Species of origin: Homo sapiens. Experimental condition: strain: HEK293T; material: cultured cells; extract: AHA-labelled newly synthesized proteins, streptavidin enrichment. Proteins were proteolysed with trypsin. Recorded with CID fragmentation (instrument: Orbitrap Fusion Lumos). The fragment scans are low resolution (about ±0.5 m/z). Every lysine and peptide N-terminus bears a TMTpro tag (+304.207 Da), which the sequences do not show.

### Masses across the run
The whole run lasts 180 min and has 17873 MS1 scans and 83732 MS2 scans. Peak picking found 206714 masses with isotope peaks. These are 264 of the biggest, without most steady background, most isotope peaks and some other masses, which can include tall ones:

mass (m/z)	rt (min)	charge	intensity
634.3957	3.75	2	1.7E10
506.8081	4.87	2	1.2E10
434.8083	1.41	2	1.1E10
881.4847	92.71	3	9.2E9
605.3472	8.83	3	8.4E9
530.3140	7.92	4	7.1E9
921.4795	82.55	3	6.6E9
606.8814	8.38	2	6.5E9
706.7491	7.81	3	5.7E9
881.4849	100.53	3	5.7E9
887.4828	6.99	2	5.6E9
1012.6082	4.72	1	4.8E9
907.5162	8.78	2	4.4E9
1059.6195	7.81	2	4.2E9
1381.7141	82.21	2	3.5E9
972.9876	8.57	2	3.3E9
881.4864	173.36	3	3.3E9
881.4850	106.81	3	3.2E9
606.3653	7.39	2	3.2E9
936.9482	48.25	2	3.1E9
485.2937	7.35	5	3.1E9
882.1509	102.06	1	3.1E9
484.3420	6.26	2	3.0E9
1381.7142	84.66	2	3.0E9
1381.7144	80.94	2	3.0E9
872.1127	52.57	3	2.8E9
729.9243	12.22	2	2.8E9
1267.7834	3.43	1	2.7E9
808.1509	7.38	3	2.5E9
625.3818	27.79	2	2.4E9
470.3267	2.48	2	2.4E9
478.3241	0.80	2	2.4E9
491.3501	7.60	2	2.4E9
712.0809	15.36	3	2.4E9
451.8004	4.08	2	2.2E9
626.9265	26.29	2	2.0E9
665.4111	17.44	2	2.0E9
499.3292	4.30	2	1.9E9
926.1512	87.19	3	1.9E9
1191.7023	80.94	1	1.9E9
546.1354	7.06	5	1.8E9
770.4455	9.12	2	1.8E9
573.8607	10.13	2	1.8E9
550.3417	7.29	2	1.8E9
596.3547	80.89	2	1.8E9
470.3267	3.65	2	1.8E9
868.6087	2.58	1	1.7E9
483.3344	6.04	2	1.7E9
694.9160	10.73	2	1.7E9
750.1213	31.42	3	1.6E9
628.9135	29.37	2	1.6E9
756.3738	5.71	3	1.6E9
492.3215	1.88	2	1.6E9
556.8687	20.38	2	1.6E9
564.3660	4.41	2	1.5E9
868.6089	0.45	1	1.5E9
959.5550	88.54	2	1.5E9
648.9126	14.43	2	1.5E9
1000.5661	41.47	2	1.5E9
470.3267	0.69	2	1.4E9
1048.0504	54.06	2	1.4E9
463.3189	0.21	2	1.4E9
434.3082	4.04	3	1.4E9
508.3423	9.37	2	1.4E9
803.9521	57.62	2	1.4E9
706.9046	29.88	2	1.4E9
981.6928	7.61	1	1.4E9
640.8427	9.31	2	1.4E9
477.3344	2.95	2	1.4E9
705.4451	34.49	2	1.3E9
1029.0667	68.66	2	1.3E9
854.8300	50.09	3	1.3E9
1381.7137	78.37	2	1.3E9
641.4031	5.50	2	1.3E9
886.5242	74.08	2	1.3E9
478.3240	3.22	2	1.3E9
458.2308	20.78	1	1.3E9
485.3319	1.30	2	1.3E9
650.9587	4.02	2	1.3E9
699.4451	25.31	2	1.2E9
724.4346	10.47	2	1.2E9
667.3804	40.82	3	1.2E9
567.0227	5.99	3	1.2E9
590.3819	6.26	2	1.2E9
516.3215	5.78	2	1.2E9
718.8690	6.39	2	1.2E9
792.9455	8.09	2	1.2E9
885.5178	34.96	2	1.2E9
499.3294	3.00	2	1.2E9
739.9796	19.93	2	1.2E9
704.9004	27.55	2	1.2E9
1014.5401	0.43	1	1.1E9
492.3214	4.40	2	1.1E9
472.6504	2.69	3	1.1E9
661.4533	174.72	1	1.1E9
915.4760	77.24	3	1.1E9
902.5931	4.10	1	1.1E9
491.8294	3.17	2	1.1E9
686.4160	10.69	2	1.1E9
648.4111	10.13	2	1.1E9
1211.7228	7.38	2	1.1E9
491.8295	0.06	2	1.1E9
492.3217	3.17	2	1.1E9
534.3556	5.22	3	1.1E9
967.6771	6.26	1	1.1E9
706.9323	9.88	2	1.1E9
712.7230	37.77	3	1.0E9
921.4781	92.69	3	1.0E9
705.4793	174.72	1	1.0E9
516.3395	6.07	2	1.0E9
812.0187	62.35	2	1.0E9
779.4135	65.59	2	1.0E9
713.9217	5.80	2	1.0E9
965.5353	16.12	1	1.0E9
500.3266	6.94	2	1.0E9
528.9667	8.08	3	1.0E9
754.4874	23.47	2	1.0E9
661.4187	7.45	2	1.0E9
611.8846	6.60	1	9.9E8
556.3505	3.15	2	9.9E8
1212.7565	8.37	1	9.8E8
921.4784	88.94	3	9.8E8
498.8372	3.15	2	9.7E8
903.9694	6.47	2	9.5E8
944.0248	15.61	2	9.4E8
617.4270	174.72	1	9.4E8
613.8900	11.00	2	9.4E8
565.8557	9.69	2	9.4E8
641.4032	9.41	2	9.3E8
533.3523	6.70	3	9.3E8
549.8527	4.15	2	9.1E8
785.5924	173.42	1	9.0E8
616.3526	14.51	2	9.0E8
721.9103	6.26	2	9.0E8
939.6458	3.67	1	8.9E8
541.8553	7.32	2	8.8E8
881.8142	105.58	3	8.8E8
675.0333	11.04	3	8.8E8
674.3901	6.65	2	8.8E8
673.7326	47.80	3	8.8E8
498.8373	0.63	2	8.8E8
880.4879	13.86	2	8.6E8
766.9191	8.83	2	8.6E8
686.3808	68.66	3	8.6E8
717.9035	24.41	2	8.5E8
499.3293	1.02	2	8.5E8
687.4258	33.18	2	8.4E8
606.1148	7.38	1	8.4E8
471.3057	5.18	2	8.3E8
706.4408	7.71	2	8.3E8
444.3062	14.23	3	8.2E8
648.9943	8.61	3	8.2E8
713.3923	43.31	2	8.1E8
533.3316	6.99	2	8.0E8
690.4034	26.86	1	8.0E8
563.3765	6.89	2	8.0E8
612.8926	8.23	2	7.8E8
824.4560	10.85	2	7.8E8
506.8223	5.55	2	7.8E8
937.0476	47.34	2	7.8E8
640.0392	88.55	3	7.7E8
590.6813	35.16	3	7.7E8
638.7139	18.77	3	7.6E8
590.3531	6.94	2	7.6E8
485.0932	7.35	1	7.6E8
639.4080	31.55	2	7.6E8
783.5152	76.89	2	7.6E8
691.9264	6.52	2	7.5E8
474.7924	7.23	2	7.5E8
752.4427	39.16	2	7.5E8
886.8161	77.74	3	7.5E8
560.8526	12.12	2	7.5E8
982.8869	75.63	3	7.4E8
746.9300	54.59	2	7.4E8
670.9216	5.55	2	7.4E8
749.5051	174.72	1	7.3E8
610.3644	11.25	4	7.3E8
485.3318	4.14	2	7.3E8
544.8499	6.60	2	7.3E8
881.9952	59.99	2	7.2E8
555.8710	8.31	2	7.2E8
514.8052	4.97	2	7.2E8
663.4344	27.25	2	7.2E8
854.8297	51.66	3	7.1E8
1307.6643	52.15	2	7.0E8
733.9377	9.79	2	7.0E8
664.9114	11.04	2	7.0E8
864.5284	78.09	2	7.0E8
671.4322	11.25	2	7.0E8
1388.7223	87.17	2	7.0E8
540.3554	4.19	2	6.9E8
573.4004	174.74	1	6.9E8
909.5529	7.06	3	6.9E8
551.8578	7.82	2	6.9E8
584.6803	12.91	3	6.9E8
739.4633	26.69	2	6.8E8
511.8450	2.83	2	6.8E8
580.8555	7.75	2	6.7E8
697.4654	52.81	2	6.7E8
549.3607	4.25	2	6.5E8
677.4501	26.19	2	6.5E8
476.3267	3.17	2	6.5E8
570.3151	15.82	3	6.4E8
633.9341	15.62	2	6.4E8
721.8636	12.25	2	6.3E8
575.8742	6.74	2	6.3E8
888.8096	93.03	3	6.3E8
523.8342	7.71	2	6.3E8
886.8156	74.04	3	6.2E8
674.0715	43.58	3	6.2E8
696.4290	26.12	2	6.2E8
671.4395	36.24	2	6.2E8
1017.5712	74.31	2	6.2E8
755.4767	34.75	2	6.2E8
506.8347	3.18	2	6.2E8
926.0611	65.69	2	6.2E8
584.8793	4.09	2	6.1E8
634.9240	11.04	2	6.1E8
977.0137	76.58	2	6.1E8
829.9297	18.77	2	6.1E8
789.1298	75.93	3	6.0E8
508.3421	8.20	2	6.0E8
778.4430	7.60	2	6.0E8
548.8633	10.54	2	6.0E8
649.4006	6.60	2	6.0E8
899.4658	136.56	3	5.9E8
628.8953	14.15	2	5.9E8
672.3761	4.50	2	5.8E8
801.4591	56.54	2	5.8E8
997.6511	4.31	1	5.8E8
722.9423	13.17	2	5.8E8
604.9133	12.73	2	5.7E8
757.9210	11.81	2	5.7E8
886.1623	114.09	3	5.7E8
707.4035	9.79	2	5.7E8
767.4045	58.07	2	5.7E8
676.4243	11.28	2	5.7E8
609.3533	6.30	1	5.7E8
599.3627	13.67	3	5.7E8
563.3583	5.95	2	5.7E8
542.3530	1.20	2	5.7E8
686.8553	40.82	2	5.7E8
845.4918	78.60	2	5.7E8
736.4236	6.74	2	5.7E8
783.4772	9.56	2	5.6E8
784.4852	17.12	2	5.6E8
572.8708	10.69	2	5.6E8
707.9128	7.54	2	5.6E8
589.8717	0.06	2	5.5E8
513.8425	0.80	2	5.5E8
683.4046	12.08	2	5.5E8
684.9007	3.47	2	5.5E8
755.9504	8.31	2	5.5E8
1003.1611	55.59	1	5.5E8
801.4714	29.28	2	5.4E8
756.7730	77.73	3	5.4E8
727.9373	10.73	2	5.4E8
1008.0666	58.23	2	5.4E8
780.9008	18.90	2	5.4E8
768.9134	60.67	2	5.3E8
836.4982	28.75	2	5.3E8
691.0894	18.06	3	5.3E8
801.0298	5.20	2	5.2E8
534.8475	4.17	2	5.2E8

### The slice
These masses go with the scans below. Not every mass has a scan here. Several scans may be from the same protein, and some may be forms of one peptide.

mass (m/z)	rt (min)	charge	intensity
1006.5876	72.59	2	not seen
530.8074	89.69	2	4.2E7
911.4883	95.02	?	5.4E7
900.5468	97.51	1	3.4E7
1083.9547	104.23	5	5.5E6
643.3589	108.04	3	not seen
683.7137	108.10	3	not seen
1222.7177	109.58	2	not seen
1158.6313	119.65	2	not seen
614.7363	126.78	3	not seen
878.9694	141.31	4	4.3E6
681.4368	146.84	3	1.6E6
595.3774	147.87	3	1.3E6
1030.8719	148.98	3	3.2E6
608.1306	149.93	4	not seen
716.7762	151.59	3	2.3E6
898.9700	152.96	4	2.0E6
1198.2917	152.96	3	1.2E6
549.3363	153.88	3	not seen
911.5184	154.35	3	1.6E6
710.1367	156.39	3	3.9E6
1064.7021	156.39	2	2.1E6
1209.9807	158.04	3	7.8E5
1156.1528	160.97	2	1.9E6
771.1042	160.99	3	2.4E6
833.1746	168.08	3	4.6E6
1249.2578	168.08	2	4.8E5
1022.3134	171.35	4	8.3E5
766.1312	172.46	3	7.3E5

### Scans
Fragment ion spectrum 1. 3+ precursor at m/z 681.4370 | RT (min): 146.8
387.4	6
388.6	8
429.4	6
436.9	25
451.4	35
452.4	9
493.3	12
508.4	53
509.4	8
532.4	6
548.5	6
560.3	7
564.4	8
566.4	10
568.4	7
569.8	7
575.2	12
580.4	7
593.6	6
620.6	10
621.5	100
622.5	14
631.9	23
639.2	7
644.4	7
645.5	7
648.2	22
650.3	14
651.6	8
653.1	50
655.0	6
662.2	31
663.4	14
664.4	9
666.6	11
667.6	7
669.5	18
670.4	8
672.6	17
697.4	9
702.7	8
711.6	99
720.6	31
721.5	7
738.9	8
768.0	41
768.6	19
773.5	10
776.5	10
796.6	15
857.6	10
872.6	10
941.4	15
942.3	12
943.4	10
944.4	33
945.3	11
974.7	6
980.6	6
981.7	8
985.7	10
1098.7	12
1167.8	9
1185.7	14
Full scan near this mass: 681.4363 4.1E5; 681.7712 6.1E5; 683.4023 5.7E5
Ions assigned:
- y(1), 451.4
- y(2), 508.4
- y(3), 621.5
- y(4), 720.6
- y(5), 857.6
- y(5)²⁺, 429.4
- b(2), 532.4
- b(4), 773.5
- b(5), 872.6
- b(6), 985.7
- b(6)²⁺, 493.3
- b(7), 1098.7
- b(8), 1185.7
- b(8)²⁺, 593.6
- b(9)²⁺, 662.2
- b(10)²⁺, 711.6
- b(11)²⁺, 768.0
- b(12)²⁺, 796.6
- b(8)-H2O, 1167.8
- b(9)-H2O²⁺, 653.1
- y(1)+i, 452.4
- y(2)+i, 509.4
- y(3)+i, 622.5
- y(4)+i, 721.5
Proposed sequence: LNLQVLLSHVLGK, 99%
Source protein: Isoform 2 of Myomegalin (PDE4DIP, Q5VU43-2) (or a close relative)

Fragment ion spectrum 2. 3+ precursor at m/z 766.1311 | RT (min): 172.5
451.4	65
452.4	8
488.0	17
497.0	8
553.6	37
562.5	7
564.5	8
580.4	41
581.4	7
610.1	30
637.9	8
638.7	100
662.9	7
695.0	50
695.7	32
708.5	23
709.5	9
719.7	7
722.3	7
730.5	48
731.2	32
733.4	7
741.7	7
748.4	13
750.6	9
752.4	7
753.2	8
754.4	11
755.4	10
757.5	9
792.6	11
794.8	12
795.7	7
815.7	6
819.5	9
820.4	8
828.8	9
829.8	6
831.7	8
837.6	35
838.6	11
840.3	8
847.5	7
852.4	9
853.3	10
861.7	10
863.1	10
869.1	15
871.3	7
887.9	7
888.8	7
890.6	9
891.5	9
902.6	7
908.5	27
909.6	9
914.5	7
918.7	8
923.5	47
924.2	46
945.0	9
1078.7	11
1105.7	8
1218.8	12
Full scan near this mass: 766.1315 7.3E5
Ions assigned:
- y(1), 451.4
- y(2), 580.4
- y(3), 708.5
- y(4), 837.6
- y(5), 908.5
- y(7), 1078.7
- y(11)²⁺, 753.2
- b(5), 792.6
- b(8), 1105.7
- b(8)²⁺, 553.6
- b(9), 1218.8
- b(9)²⁺, 610.1
- b(10)²⁺, 638.7
- b(11)²⁺, 695.0
- b(12)²⁺, 730.5
- b(15)²⁺, 923.5
- y(2)-H2O, 562.5
- y(4)-H2O, 819.5
- y(5)-H2O, 890.6
- y(14)-H2O²⁺, 902.6
- y(1)+i, 452.4
- y(2)+i, 581.4
- y(4)+i, 838.6
- y(5)+i, 909.6
Proposed sequence: LGFAVSLLLGLAEQEK, 99%
Source protein: TELO2-interacting protein 1 homolog (TTI1, O43156)

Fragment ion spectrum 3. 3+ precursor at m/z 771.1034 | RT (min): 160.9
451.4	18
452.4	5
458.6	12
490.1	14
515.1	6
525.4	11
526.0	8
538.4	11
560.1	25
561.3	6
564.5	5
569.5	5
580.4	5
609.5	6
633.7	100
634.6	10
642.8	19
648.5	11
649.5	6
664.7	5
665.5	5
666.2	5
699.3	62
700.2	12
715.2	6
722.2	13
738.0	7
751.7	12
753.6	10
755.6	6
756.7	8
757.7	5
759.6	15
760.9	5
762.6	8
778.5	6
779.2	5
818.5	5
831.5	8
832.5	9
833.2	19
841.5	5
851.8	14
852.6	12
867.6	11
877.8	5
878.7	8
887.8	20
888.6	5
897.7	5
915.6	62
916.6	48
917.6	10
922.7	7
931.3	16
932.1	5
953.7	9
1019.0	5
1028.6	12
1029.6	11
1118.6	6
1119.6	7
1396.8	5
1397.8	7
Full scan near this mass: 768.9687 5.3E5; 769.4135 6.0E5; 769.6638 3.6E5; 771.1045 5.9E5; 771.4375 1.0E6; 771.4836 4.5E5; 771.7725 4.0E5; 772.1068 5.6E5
Ions assigned:
- y(6), 648.5
- y(8), 818.5
- y(9), 915.6
- y(9)²⁺, 458.6
- y(10), 1028.6
- y(10)²⁺, 515.1
- b(5), 831.5
- b(6)²⁺, 490.1
- b(7)²⁺, 525.4
- b(9)²⁺, 642.8
- b(10), 1396.8
- b(10)²⁺, 699.3
- b(13)²⁺, 832.5
- b(8)-H2O, 1118.6
- b(8)-NH3, 1119.6
- b(9)-H2O²⁺, 633.7
Proposed sequence: QLGDLFASFLPGISTALTR, 90%
Source protein: TELO2-interacting protein 1 homolog (TTI1, O43156)

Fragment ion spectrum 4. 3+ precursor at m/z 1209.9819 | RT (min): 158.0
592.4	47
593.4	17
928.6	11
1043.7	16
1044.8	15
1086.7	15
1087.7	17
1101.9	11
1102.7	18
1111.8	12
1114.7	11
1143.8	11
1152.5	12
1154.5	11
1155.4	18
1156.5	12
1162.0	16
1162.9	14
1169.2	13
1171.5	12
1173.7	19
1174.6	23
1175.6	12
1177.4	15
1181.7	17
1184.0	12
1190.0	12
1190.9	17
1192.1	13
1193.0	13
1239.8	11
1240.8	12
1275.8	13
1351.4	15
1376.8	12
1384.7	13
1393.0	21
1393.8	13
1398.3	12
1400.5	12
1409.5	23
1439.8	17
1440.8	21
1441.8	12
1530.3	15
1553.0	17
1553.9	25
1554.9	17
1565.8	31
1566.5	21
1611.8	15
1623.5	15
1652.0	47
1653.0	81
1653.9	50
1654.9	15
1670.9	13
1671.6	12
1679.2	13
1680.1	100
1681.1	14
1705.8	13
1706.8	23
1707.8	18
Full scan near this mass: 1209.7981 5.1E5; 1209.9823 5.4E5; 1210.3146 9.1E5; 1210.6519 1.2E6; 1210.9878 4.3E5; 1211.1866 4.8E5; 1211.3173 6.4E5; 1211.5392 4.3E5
Ions assigned:
- y(8), 928.6
- y(10), 1086.7
- y(11), 1173.7
- y(30)²⁺, 1611.8
- b(3), 592.4
- b(7), 1043.7
- b(9), 1239.8
- b(11), 1439.8
- b(12), 1553.0
- b(13), 1652.0
- b(19)²⁺, 1193.0
- b(29)²⁺, 1679.2
- b(3)+i, 593.4
Proposed sequence: TSVPPQEPVSIIVPIIYDMASGTTQQADIPR, 90%
Source protein: Mediator of RNA polymerase II transcription subunit 14 (MED14, O60244)

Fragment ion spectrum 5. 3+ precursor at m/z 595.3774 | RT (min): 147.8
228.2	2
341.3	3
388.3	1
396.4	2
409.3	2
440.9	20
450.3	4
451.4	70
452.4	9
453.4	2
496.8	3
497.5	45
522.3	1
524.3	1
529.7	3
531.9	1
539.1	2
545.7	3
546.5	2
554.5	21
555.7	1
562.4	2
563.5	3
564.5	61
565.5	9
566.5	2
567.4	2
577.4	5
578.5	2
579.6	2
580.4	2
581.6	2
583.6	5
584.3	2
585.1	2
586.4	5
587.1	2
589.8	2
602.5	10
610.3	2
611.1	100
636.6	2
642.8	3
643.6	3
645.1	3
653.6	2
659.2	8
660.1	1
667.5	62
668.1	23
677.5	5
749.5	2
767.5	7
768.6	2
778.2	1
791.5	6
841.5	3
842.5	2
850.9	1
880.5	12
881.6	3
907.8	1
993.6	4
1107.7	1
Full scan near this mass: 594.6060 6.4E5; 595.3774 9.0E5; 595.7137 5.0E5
Ions assigned:
- y(1), 451.4
- y(2), 564.5
- y(3), 677.5
- y(4), 791.5
- b(2), 567.4
- b(4), 767.5
- b(5), 880.5
- b(5)²⁺, 440.9
- b(6), 993.6
- b(6)²⁺, 497.5
- b(7), 1107.7
- b(7)²⁺, 554.5
- b(8)²⁺, 611.1
- b(9)²⁺, 667.5
- b(4)-H2O, 749.5
- y(1)+i, 452.4
- y(2)+i, 565.5
- b(4)+i, 768.6
- b(5)+i, 881.6
Proposed sequence: DFSILINLIK, 99%
Source protein: Fanconi anemia group D2 protein (FANCD2, Q9BXW9)

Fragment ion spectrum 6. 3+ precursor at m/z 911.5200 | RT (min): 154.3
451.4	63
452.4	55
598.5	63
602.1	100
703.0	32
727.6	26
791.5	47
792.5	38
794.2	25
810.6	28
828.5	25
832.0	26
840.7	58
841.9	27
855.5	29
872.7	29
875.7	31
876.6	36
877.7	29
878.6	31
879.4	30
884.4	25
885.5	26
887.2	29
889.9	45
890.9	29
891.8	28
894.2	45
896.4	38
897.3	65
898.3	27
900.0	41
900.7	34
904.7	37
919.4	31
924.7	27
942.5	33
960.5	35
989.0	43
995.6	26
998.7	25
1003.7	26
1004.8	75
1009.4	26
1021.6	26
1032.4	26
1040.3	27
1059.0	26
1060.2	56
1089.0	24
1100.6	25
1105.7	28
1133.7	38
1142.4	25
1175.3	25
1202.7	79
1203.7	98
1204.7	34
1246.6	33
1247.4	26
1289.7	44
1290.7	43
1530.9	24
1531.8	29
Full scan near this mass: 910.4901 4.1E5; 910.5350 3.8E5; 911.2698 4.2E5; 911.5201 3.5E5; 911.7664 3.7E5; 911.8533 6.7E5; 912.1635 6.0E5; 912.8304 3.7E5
Ions assigned:
- y(9), 1105.7
- y(10), 1202.7
- y(10)²⁺, 602.1
- y(11), 1289.7
- y(13), 1531.8
- b(4), 791.5
- b(5), 904.7
- b(11), 1530.9
- y(11)+i, 1290.7
Proposed sequence: FPELLPLSELSPPMLIEHPLR, 90%
Source protein: E3 ubiquitin-protein ligase UBR2 (UBR2, Q8IWV8)

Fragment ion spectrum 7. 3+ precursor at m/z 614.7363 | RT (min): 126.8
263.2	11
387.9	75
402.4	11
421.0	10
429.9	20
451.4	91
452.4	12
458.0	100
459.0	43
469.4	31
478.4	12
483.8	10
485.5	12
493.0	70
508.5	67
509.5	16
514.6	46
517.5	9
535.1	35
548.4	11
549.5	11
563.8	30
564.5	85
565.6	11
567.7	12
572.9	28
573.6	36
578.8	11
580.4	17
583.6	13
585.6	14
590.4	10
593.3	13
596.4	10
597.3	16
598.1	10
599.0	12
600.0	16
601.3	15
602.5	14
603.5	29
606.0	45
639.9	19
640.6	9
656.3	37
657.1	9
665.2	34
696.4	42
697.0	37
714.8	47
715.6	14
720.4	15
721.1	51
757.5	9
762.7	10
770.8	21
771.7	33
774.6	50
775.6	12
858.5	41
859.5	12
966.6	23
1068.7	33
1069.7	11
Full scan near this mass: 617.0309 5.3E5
Ions assigned:
- y(1), 451.4
- y(2), 564.5
- y(4), 774.6
- y(4)²⁺, 387.9
- y(6)²⁺, 493.0
- y(8)²⁺, 600.0
- y(10)²⁺, 721.1
- b(4), 757.5
- b(5), 858.5
- b(5)²⁺, 429.9
- b(6)²⁺, 478.4
- b(7), 1068.7
- b(7)²⁺, 535.1
- b(8)²⁺, 583.6
- b(9)²⁺, 639.9
- b(10)²⁺, 696.4
- b(5)-H2O²⁺, 421.0
- b(6)-H2O²⁺, 469.4
- y(1)+i, 452.4
- y(2)+i, 565.6
- y(4)+i, 775.6
- b(5)+i, 859.5
- b(7)+i, 1069.7
Proposed sequence: PIELTPLPLLK, 99%
Source protein: Serine/threonine-protein phosphatase 2A 56 kDa regulatory subunit epsilon isoform (PPP2R5E, Q16537)

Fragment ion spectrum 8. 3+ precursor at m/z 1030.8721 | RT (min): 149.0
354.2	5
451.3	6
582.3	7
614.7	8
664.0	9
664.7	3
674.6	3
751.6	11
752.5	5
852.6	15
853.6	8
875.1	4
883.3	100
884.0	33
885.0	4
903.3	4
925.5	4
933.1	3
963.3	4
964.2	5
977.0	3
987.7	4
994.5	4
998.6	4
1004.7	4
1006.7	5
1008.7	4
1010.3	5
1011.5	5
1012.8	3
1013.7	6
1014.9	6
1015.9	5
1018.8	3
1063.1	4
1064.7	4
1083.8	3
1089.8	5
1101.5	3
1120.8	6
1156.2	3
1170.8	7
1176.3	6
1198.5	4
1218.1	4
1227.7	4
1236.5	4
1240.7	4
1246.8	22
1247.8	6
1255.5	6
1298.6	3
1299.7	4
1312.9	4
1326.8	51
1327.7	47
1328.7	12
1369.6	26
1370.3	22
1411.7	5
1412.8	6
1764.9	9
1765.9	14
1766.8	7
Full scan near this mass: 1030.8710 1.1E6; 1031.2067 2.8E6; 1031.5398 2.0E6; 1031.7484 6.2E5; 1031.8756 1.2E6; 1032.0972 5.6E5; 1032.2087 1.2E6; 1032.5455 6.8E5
Ions assigned:
- y(3), 354.2
- y(5), 582.3
- y(8), 925.5
- y(16), 1764.9
- y(16)²⁺, 883.3
- y(21)²⁺, 1170.8
- b(4), 751.6
- b(5), 852.6
- b(7), 1064.7
- b(8), 1227.7
- b(8)²⁺, 614.7
- b(9), 1326.8
- b(9)²⁺, 664.0
- b(17)²⁺, 1083.8
- b(21)²⁺, 1312.9
- b(22)²⁺, 1369.6
- b(4)+i, 752.5
- b(5)+i, 853.6
- b(9)+i, 1327.7
Proposed sequence: YLAVTPDYVPPLGNFDVETLDITPH, 90%
Source protein: Fanconi anemia group D2 protein (FANCD2, Q9BXW9)

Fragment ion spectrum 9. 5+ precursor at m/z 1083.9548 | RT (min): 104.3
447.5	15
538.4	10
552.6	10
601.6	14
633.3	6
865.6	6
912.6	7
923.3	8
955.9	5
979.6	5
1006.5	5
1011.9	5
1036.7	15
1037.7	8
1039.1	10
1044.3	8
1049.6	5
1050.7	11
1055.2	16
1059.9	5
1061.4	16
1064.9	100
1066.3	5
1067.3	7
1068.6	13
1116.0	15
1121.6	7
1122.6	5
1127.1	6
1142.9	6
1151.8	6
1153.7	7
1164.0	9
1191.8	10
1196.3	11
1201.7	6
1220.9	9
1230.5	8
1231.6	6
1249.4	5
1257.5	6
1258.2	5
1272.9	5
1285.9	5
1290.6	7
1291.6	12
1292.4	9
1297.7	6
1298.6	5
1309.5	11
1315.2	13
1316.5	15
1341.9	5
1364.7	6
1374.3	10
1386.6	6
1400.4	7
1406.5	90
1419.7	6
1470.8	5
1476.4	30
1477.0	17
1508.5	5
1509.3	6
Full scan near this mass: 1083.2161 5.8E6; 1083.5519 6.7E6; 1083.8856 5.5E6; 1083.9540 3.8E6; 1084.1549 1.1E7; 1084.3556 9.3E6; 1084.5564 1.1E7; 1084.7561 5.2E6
Ions assigned: nothing assigned
Proposed sequence: no peptide assigned

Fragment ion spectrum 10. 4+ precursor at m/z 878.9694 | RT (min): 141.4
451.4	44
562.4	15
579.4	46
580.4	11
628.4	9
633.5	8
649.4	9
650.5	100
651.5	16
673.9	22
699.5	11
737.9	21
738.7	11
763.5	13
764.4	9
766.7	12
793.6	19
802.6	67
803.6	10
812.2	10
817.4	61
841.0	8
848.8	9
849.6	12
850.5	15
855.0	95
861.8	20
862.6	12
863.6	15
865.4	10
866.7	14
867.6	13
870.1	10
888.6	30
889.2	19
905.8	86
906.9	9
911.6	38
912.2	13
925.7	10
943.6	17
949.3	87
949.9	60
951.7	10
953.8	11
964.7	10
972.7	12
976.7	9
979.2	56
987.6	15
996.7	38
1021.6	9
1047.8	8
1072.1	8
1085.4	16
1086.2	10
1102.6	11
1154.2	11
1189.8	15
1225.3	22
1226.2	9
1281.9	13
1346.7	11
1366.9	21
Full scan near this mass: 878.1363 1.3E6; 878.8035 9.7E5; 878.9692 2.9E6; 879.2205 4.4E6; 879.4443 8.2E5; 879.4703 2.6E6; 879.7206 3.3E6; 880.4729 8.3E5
Ions assigned:
- y(1), 451.4
- y(2), 579.4
- y(3), 650.5
- y(4), 763.5
- y(5), 850.5
- y(6), 951.7
- b(9), 1346.7
- b(9)²⁺, 673.9
- b(10)²⁺, 737.9
- b(11)²⁺, 802.6
- b(15)²⁺, 996.7
- b(18)²⁺, 1154.2
- b(20)²⁺, 1225.3
- b(21)²⁺, 1281.9
- y(2)-NH3, 562.4
- y(3)-NH3, 633.5
- y(7)-NH3, 1047.8
- b(23)-H2O²⁺, 1366.9
- b(19)²⁺ or y(9)-NH3, 1189.8
- y(2)+i, 580.4
- y(3)+i, 651.5
Proposed sequence: TLEEGHDFIQEFPGSPAFAALTSIAQK, 99%
Source protein: Cytosolic Fe-S cluster assembly factor NUBP2 (NUBP2, Q9Y5Y2)

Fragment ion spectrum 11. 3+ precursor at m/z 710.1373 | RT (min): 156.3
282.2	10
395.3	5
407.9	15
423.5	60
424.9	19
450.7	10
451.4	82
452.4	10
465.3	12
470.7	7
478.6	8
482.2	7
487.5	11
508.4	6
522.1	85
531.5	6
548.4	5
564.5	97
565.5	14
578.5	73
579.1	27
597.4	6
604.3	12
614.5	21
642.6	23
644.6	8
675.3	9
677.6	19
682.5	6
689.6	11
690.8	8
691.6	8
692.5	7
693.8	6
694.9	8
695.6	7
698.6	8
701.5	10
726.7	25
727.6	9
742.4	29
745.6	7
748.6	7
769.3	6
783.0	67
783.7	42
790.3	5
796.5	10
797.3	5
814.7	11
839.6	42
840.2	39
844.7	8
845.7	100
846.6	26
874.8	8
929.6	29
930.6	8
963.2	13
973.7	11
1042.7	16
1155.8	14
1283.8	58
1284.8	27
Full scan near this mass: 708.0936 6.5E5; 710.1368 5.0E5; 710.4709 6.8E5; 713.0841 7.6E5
Ions assigned:
- y(1), 451.4
- y(2), 564.5
- y(3), 677.6
- y(4), 748.6
- y(5), 845.7
- y(5)²⁺, 423.5
- y(6), 973.7
- y(6)²⁺, 487.5
- b(2), 531.5
- b(3), 644.6
- b(4), 701.5
- b(5), 814.7
- b(5)²⁺, 407.9
- b(6), 929.6
- b(6)²⁺, 465.3
- b(7), 1042.7
- b(7)²⁺, 522.1
- b(8), 1155.8
- b(8)²⁺, 578.5
- b(9), 1283.8
- b(9)²⁺, 642.6
- b(11)²⁺, 726.7
- b(12)²⁺, 783.0
- b(13)²⁺, 839.6
- y(1)+i, 452.4
- y(2)+i, 565.5
- y(5)+i, 846.6
- b(6)+i, 930.6
- b(9)+i, 1284.8
Proposed sequence: LLLGIDILQPAIIK, 99%
Source protein: Fanconi anemia group D2 protein (FANCD2, Q9BXW9)

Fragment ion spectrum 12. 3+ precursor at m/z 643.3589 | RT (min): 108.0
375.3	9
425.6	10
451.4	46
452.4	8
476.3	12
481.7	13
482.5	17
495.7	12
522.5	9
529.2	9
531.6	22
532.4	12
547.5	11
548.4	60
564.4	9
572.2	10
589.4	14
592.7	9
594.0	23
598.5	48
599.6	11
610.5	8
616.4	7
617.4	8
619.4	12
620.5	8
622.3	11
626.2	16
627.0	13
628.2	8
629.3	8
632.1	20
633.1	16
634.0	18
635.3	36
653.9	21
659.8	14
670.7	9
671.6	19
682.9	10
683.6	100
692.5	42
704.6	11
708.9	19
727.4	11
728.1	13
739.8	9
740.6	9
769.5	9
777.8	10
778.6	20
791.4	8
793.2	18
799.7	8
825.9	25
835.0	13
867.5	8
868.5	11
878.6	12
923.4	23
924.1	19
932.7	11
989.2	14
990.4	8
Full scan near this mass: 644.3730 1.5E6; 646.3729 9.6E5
Ions assigned:
- y(3), 375.3
- y(4), 476.3
- y(5), 589.4
- y(7), 867.5
- b(9)²⁺, 670.7
- b(7)²⁺ or y(9)-H2O²⁺, 531.6
Proposed sequence: STLNELVDYITISR, 90%
Source protein: Serine/threonine-protein phosphatase 2A 56 kDa regulatory subunit epsilon isoform (PPP2R5E, Q16537)

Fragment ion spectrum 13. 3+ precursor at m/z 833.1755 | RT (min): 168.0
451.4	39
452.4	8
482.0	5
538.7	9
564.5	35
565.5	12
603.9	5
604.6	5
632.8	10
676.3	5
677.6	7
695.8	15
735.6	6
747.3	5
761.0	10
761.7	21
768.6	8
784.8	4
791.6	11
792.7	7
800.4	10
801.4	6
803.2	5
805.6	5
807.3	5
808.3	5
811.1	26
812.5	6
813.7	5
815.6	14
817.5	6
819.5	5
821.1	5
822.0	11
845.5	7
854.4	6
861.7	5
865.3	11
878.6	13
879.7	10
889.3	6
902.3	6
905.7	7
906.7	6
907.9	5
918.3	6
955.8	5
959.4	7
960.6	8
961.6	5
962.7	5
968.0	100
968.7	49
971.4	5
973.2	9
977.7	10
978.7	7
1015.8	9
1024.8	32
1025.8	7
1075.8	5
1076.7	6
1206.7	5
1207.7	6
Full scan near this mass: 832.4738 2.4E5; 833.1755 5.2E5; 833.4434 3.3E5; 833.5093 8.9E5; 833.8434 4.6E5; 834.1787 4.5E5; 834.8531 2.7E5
Ions assigned:
- y(1), 451.4
- y(2), 564.5
- y(3), 677.6
- y(4), 791.6
- y(5), 878.6
- y(6), 977.7
- y(12)²⁺, 768.6
- b(4), 735.6
- b(6), 905.7
- b(8), 1075.8
- b(8)²⁺, 538.7
- b(9), 1206.7
- b(10)²⁺, 632.8
- b(13)²⁺, 761.0
- b(17)²⁺, 968.0
- y(6)-NH3, 960.6
- y(1)+i, 452.4
- y(2)+i, 565.5
- y(6)-NH3+i, 961.6
- y(6)+i, 978.7
Proposed sequence: IGFLGLGLMGSGIVSNLLK, 99%
Source protein: Cytokine-like nuclear factor N-PAC (GLYR1, Q49A26)

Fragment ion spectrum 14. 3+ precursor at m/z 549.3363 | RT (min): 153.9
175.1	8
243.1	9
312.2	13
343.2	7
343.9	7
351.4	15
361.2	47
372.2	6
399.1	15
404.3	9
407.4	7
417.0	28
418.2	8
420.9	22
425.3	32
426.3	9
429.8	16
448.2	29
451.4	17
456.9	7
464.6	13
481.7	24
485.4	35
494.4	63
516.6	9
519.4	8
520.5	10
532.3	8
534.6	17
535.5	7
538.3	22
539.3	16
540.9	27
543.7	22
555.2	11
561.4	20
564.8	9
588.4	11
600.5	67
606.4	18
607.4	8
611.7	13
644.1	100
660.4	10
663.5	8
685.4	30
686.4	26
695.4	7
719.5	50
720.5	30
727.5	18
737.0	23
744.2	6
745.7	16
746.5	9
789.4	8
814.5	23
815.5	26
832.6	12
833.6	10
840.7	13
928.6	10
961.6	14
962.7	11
Ions assigned:
- y(1), 175.1
- y(2), 312.2
- y(3), 425.3
- y(4), 538.3
- y(5), 685.4
- y(5)²⁺, 343.2
- y(6), 814.5
- y(7)²⁺, 464.6
- b(3), 606.4
- b(4), 719.5
- b(5), 832.6
- b(5)²⁺, 417.0
- b(6), 961.6
- b(8)²⁺, 611.7
- b(3)-H2O, 588.4
- b(10)-H2O²⁺, 727.5
- y(3)+i, 426.3
- b(3)+i, 607.4
- b(4)+i, 720.5
- b(6)+i, 962.7
Proposed sequence: LSTLIEFLLHR, 99%
Source protein: Mediator of RNA polymerase II transcription subunit 14 (MED14, O60244)

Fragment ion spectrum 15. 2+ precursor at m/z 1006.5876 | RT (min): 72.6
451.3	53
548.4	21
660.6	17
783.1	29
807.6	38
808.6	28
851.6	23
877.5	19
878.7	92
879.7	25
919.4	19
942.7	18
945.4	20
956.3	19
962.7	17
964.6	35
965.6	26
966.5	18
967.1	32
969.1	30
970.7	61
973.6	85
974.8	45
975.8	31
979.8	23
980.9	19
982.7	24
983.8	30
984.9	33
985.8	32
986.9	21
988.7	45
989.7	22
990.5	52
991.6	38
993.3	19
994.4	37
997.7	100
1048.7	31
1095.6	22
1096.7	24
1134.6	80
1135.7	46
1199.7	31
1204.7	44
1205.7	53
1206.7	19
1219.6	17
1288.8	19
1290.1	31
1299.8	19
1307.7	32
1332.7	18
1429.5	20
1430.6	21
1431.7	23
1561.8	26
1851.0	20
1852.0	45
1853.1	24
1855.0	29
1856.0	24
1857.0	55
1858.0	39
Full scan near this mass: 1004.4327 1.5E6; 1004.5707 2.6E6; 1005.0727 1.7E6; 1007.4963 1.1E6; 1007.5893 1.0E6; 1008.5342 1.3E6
Ions assigned: nothing assigned
Proposed sequence: none found

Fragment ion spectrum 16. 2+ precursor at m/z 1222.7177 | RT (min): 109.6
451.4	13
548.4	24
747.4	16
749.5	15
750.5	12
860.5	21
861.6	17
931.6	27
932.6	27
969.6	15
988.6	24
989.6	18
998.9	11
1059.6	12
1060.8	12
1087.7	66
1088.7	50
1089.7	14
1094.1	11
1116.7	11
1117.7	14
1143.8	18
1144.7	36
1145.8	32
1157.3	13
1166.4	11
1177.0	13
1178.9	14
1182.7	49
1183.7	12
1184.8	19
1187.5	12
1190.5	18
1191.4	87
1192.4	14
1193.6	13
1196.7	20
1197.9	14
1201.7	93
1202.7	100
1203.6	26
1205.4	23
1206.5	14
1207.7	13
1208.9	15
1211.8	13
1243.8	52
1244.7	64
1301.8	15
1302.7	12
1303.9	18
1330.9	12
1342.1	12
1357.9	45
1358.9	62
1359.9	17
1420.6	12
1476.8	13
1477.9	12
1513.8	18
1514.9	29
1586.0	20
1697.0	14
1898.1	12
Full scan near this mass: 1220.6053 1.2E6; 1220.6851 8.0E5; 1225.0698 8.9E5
Ions assigned:
- y(1), 451.4
- y(2), 548.4
- y(4), 749.5
- y(8), 1201.7
- y(10), 1357.9
- y(12), 1513.8
- b(4), 747.4
- b(5), 860.5
- b(6), 931.6
- b(7), 988.6
- b(8), 1087.7
- b(9), 1144.7
- b(10), 1243.8
- y(8)-NH3, 1184.8
- a(8), 1059.6
- a(9), 1116.7
- b(7)+i, 989.6
- b(8)+i, 1088.7
- b(9)+i, 1145.8
Proposed sequence: AIEEIAGVGVPELINSPK, 99%
Source protein: Fanconi anemia group D2 protein (FANCD2, Q9BXW9)

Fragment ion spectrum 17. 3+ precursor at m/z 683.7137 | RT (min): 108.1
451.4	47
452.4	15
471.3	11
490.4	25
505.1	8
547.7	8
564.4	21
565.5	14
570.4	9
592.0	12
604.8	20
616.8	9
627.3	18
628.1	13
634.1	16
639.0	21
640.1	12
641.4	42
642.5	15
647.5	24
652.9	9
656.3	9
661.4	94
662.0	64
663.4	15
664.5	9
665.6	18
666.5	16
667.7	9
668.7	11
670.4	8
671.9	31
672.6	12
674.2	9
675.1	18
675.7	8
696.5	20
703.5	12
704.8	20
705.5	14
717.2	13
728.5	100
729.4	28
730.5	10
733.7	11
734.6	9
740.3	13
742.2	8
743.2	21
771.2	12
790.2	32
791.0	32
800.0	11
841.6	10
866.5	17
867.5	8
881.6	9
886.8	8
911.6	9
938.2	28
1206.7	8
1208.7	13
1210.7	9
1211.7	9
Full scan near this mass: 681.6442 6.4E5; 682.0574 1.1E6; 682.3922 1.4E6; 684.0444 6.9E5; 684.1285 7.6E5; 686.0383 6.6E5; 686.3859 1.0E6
Ions assigned:
- y(5), 641.4
- y(6), 728.5
- y(7), 841.6
- b(4), 703.5
- b(5), 866.5
- b(8), 1208.7
- b(8)²⁺, 604.8
- b(9)²⁺, 661.4
- b(13)²⁺, 881.6
- b(14)²⁺, 938.2
- b(3)-H2O, 570.4
- y(5)+i, 642.5
- y(6)+i, 729.4
- b(5)+i, 867.5
Proposed sequence: GILDYLDNISPQQIR, 90%
Source protein: Fanconi anemia group D2 protein (FANCD2, Q9BXW9)

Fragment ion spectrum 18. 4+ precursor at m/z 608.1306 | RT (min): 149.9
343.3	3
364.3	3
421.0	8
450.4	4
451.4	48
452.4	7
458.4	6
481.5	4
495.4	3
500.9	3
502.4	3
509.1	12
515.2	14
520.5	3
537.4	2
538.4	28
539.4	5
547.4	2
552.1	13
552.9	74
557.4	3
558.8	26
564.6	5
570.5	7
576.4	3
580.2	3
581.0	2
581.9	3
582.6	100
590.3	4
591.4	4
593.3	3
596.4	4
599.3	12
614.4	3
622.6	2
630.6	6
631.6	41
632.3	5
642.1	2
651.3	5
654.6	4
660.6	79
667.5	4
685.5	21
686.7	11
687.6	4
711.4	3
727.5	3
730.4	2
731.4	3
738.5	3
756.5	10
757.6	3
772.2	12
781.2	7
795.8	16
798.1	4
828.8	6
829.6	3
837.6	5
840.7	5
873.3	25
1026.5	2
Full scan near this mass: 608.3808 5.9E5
Ions assigned:
- y(1), 451.4
- y(2), 538.4
- y(3), 685.5
- y(4), 756.5
- b(10)²⁺, 873.3
- y(3)-H2O, 667.5
- y(4)-H2O, 738.5
- b(8)-H2O²⁺, 772.2
- y(1)+i, 452.4
- y(2)+i, 539.4
- y(4)+i, 757.6
Proposed sequence: KLFYVLSTLAFSK, 99%
Source protein: Fanconi anemia group D2 protein (FANCD2, Q9BXW9)

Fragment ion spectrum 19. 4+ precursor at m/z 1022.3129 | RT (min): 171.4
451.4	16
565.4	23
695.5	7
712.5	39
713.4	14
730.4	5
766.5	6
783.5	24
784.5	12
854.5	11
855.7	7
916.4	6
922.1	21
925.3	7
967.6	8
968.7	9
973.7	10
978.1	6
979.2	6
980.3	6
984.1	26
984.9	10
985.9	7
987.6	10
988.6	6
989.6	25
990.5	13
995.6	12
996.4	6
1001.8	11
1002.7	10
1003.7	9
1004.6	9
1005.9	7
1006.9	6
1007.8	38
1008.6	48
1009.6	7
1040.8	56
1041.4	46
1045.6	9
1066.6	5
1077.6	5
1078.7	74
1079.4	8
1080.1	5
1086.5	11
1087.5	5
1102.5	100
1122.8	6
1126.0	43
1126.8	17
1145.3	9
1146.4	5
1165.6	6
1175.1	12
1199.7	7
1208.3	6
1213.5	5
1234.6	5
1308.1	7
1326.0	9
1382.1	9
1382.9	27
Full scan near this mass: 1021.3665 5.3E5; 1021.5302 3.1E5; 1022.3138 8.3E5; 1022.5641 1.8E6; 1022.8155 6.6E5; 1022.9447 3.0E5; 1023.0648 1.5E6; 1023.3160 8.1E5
Ions assigned:
- y(1), 451.4
- y(2), 565.4
- y(3), 712.5
- y(4), 783.5
- y(5), 854.5
- y(6), 967.6
- y(7), 1066.6
- b(6), 989.6
- b(16)²⁺, 1145.3
- b(19)²⁺, 1326.0
- b(20)²⁺, 1382.1
- y(3)-NH3, 695.5
- y(4)-NH3, 766.5
- y(3)+i, 713.4
- y(4)+i, 784.5
- y(5)+i, 855.7
- b(6)+i, 990.5
Proposed sequence: DLVELDPEVEGTKPSATEMIWAVLAAFNK, 99%
Source protein: Golgi phosphoprotein 3-like (GOLPH3L, Q9H4A5)

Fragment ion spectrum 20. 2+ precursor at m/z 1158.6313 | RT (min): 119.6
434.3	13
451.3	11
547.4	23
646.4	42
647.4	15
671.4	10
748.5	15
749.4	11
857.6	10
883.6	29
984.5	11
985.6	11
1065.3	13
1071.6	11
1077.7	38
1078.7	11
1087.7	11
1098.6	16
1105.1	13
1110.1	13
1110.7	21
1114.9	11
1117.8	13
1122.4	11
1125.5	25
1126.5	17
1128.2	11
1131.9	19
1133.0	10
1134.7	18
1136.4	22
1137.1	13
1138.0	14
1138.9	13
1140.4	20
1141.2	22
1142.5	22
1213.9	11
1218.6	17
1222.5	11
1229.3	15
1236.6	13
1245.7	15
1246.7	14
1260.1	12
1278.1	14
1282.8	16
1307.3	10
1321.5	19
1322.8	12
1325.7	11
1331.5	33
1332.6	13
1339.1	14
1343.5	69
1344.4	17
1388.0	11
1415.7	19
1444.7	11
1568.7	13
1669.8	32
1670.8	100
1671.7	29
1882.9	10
Ions assigned:
- y(1), 451.3
- y(3), 671.4
- y(5), 883.6
- y(6), 984.5
- y(7), 1071.6
- y(8), 1218.6
- y(9), 1331.5
- b(4), 857.6
- b(5), 985.6
- b(6), 1098.6
- b(7), 1245.7
- y(1)-NH3, 434.3
- b(9)-H2O, 1415.7
- b(7)+i, 1246.7
- y(9)+i, 1332.6
Proposed sequence: FELYQIFSTPDYGK, 90%
Source protein: E3 ubiquitin-protein ligase UBR2 (UBR2, Q8IWV8)

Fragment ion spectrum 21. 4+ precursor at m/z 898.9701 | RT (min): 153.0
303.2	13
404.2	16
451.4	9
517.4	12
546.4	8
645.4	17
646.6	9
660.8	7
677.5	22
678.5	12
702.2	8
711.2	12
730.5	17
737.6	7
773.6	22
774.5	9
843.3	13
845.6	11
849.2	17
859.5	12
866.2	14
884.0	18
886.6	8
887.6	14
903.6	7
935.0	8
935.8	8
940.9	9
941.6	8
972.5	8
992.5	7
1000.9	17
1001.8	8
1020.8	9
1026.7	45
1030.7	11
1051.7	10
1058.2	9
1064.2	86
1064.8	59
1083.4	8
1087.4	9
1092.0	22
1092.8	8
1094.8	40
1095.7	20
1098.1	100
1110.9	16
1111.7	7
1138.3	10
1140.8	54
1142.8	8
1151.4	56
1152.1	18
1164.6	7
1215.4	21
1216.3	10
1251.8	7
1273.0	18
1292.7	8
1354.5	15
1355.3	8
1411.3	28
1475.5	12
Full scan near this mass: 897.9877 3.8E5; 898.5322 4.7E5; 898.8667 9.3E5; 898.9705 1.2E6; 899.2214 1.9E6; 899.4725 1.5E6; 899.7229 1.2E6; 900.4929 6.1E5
Ions assigned:
- y(3), 303.2
- y(4), 404.2
- y(5), 517.4
- y(6), 645.4
- y(7), 773.6
- y(8), 886.6
- y(10), 1164.6
- y(11), 1292.7
- y(17)²⁺, 1000.9
- y(18)²⁺, 1051.7
- y(19)²⁺, 1087.4
- y(22)²⁺, 1251.8
- b(5), 845.6
- b(7)²⁺, 546.4
- b(10)²⁺, 711.2
- b(17)²⁺, 1094.8
- b(18)²⁺, 1151.4
- b(19)²⁺, 1215.4
- b(20)²⁺, 1273.0
- b(21)²⁺, 1354.5
- y(16)-H2O²⁺, 935.0
- y(6)+i, 646.6
- y(7)+i, 774.5
Proposed sequence: QGLLEFVDITATNHTNEIQDYLQQLTGAR, 99%
Source protein: Glutaredoxin-1 (GLRX, P35754)

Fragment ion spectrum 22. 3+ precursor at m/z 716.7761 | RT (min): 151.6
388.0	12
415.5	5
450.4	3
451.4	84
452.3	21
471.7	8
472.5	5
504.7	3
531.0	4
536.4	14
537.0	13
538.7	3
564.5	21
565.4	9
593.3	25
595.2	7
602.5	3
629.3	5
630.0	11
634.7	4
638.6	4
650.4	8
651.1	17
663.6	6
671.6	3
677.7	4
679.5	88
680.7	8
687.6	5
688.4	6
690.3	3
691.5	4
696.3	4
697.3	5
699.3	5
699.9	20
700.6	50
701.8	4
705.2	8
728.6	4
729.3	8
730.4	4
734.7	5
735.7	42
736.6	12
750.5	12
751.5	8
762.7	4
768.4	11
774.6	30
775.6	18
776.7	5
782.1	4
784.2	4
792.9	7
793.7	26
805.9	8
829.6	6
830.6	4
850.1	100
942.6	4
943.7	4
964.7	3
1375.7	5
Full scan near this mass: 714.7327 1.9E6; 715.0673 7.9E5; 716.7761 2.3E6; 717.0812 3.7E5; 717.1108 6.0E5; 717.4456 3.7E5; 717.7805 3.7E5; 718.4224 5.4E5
Ions assigned:
- y(1), 451.4
- y(2), 564.5
- y(3), 679.5
- y(4), 750.5
- y(6), 964.7
- b(3), 602.5
- b(5), 829.6
- b(6), 942.6
- b(7)²⁺, 536.4
- b(8)²⁺, 593.3
- b(9)²⁺, 650.4
- b(10)²⁺, 699.9
- b(11)²⁺, 735.7
- y(1)+i, 452.3
- y(2)+i, 565.4
- y(4)+i, 751.5
Proposed sequence: ALIQVLELDVADIK, 99%
Source protein: TELO2-interacting protein 1 homolog (TTI1, O43156)

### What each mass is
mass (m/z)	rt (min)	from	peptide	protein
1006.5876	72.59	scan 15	unlabelled	-
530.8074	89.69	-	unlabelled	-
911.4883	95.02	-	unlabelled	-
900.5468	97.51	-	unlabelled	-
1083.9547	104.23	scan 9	unlabelled	-
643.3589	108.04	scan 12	STLNELVDYITISR	PPP2R5E
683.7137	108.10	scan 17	GILDYLDNISPQQIR	FANCD2
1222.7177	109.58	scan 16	AIEEIAGVGVPELINSPK	FANCD2
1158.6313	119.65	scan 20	FELYQIFSTPDYGK	UBR2
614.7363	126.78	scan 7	PIELTPLPLLK	PPP2R5E
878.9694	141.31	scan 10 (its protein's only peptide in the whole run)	TLEEGHDFIQEFPGSPAFAALTSIAQK	NUBP2 (rests on one peptide)
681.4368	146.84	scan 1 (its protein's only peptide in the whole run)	LNLQVLLSHVLGK	PDE4DIP (or a close relative) (rests on one peptide)
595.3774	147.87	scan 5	DFSILINLIK	FANCD2
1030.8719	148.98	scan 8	YLAVTPDYVPPLGNFDVETLDITPH	FANCD2
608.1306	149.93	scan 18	KLFYVLSTLAFSK	FANCD2
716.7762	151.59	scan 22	ALIQVLELDVADIK	TTI1
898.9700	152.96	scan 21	QGLLEFVDITATNHTNEIQDYLQQLTGAR	GLRX
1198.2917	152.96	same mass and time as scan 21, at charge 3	QGLLEFVDITATNHTNEIQDYLQQLTGAR	GLRX
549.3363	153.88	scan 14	LSTLIEFLLHR	MED14
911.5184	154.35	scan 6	FPELLPLSELSPPMLIEHPLR	UBR2
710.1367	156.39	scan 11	LLLGIDILQPAIIK	FANCD2
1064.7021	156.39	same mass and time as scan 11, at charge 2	LLLGIDILQPAIIK	FANCD2
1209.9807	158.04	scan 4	TSVPPQEPVSIIVPIIYDMASGTTQQADIPR	MED14
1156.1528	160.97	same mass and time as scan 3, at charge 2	QLGDLFASFLPGISTALTR	TTI1
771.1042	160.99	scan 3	QLGDLFASFLPGISTALTR	TTI1
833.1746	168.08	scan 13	IGFLGLGLMGSGIVSNLLK	GLYR1
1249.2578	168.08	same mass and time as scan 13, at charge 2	IGFLGLGLMGSGIVSNLLK	GLYR1
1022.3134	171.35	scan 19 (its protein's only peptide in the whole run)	DLVELDPEVEGTKPSATEMIWAVLAAFNK	GOLPH3L (rests on one peptide)
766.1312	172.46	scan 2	LGFAVSLLLGLAEQEK	TTI1

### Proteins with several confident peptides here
- Scans 2, 3 and 22: 3 peptides of TELO2-interacting protein 1 homolog (TTI1, O43156). These scans cover residues 151-166, 201-219 and 431-444 of its 1089 residues.
- Scans 4 and 14: 2 peptides of Mediator of RNA polymerase II transcription subunit 14 (MED14, O60244). These scans cover residues 51-61 and 1373-1403 of its 1454 residues.
- Scans 5, 8, 11, 16, 17 and 18: 6 peptides of Fanconi anemia group D2 protein (FANCD2, Q9BXW9). These scans cover residues 138-151, 516-543, 829-853, 1199-1216 and 1274-1283 of its 1451 residues.
- Scans 6 and 20: 2 peptides of E3 ubiquitin-protein ligase UBR2 (UBR2, Q8IWV8). These scans cover residues 634-654 and 718-731 of its 1755 residues.
- Scans 7 and 12: 2 peptides of Serine/threonine-protein phosphatase 2A 56 kDa regulatory subunit epsilon isoform (PPP2R5E, Q16537). These scans cover residues 42-52 and 91-104 of its 467 residues.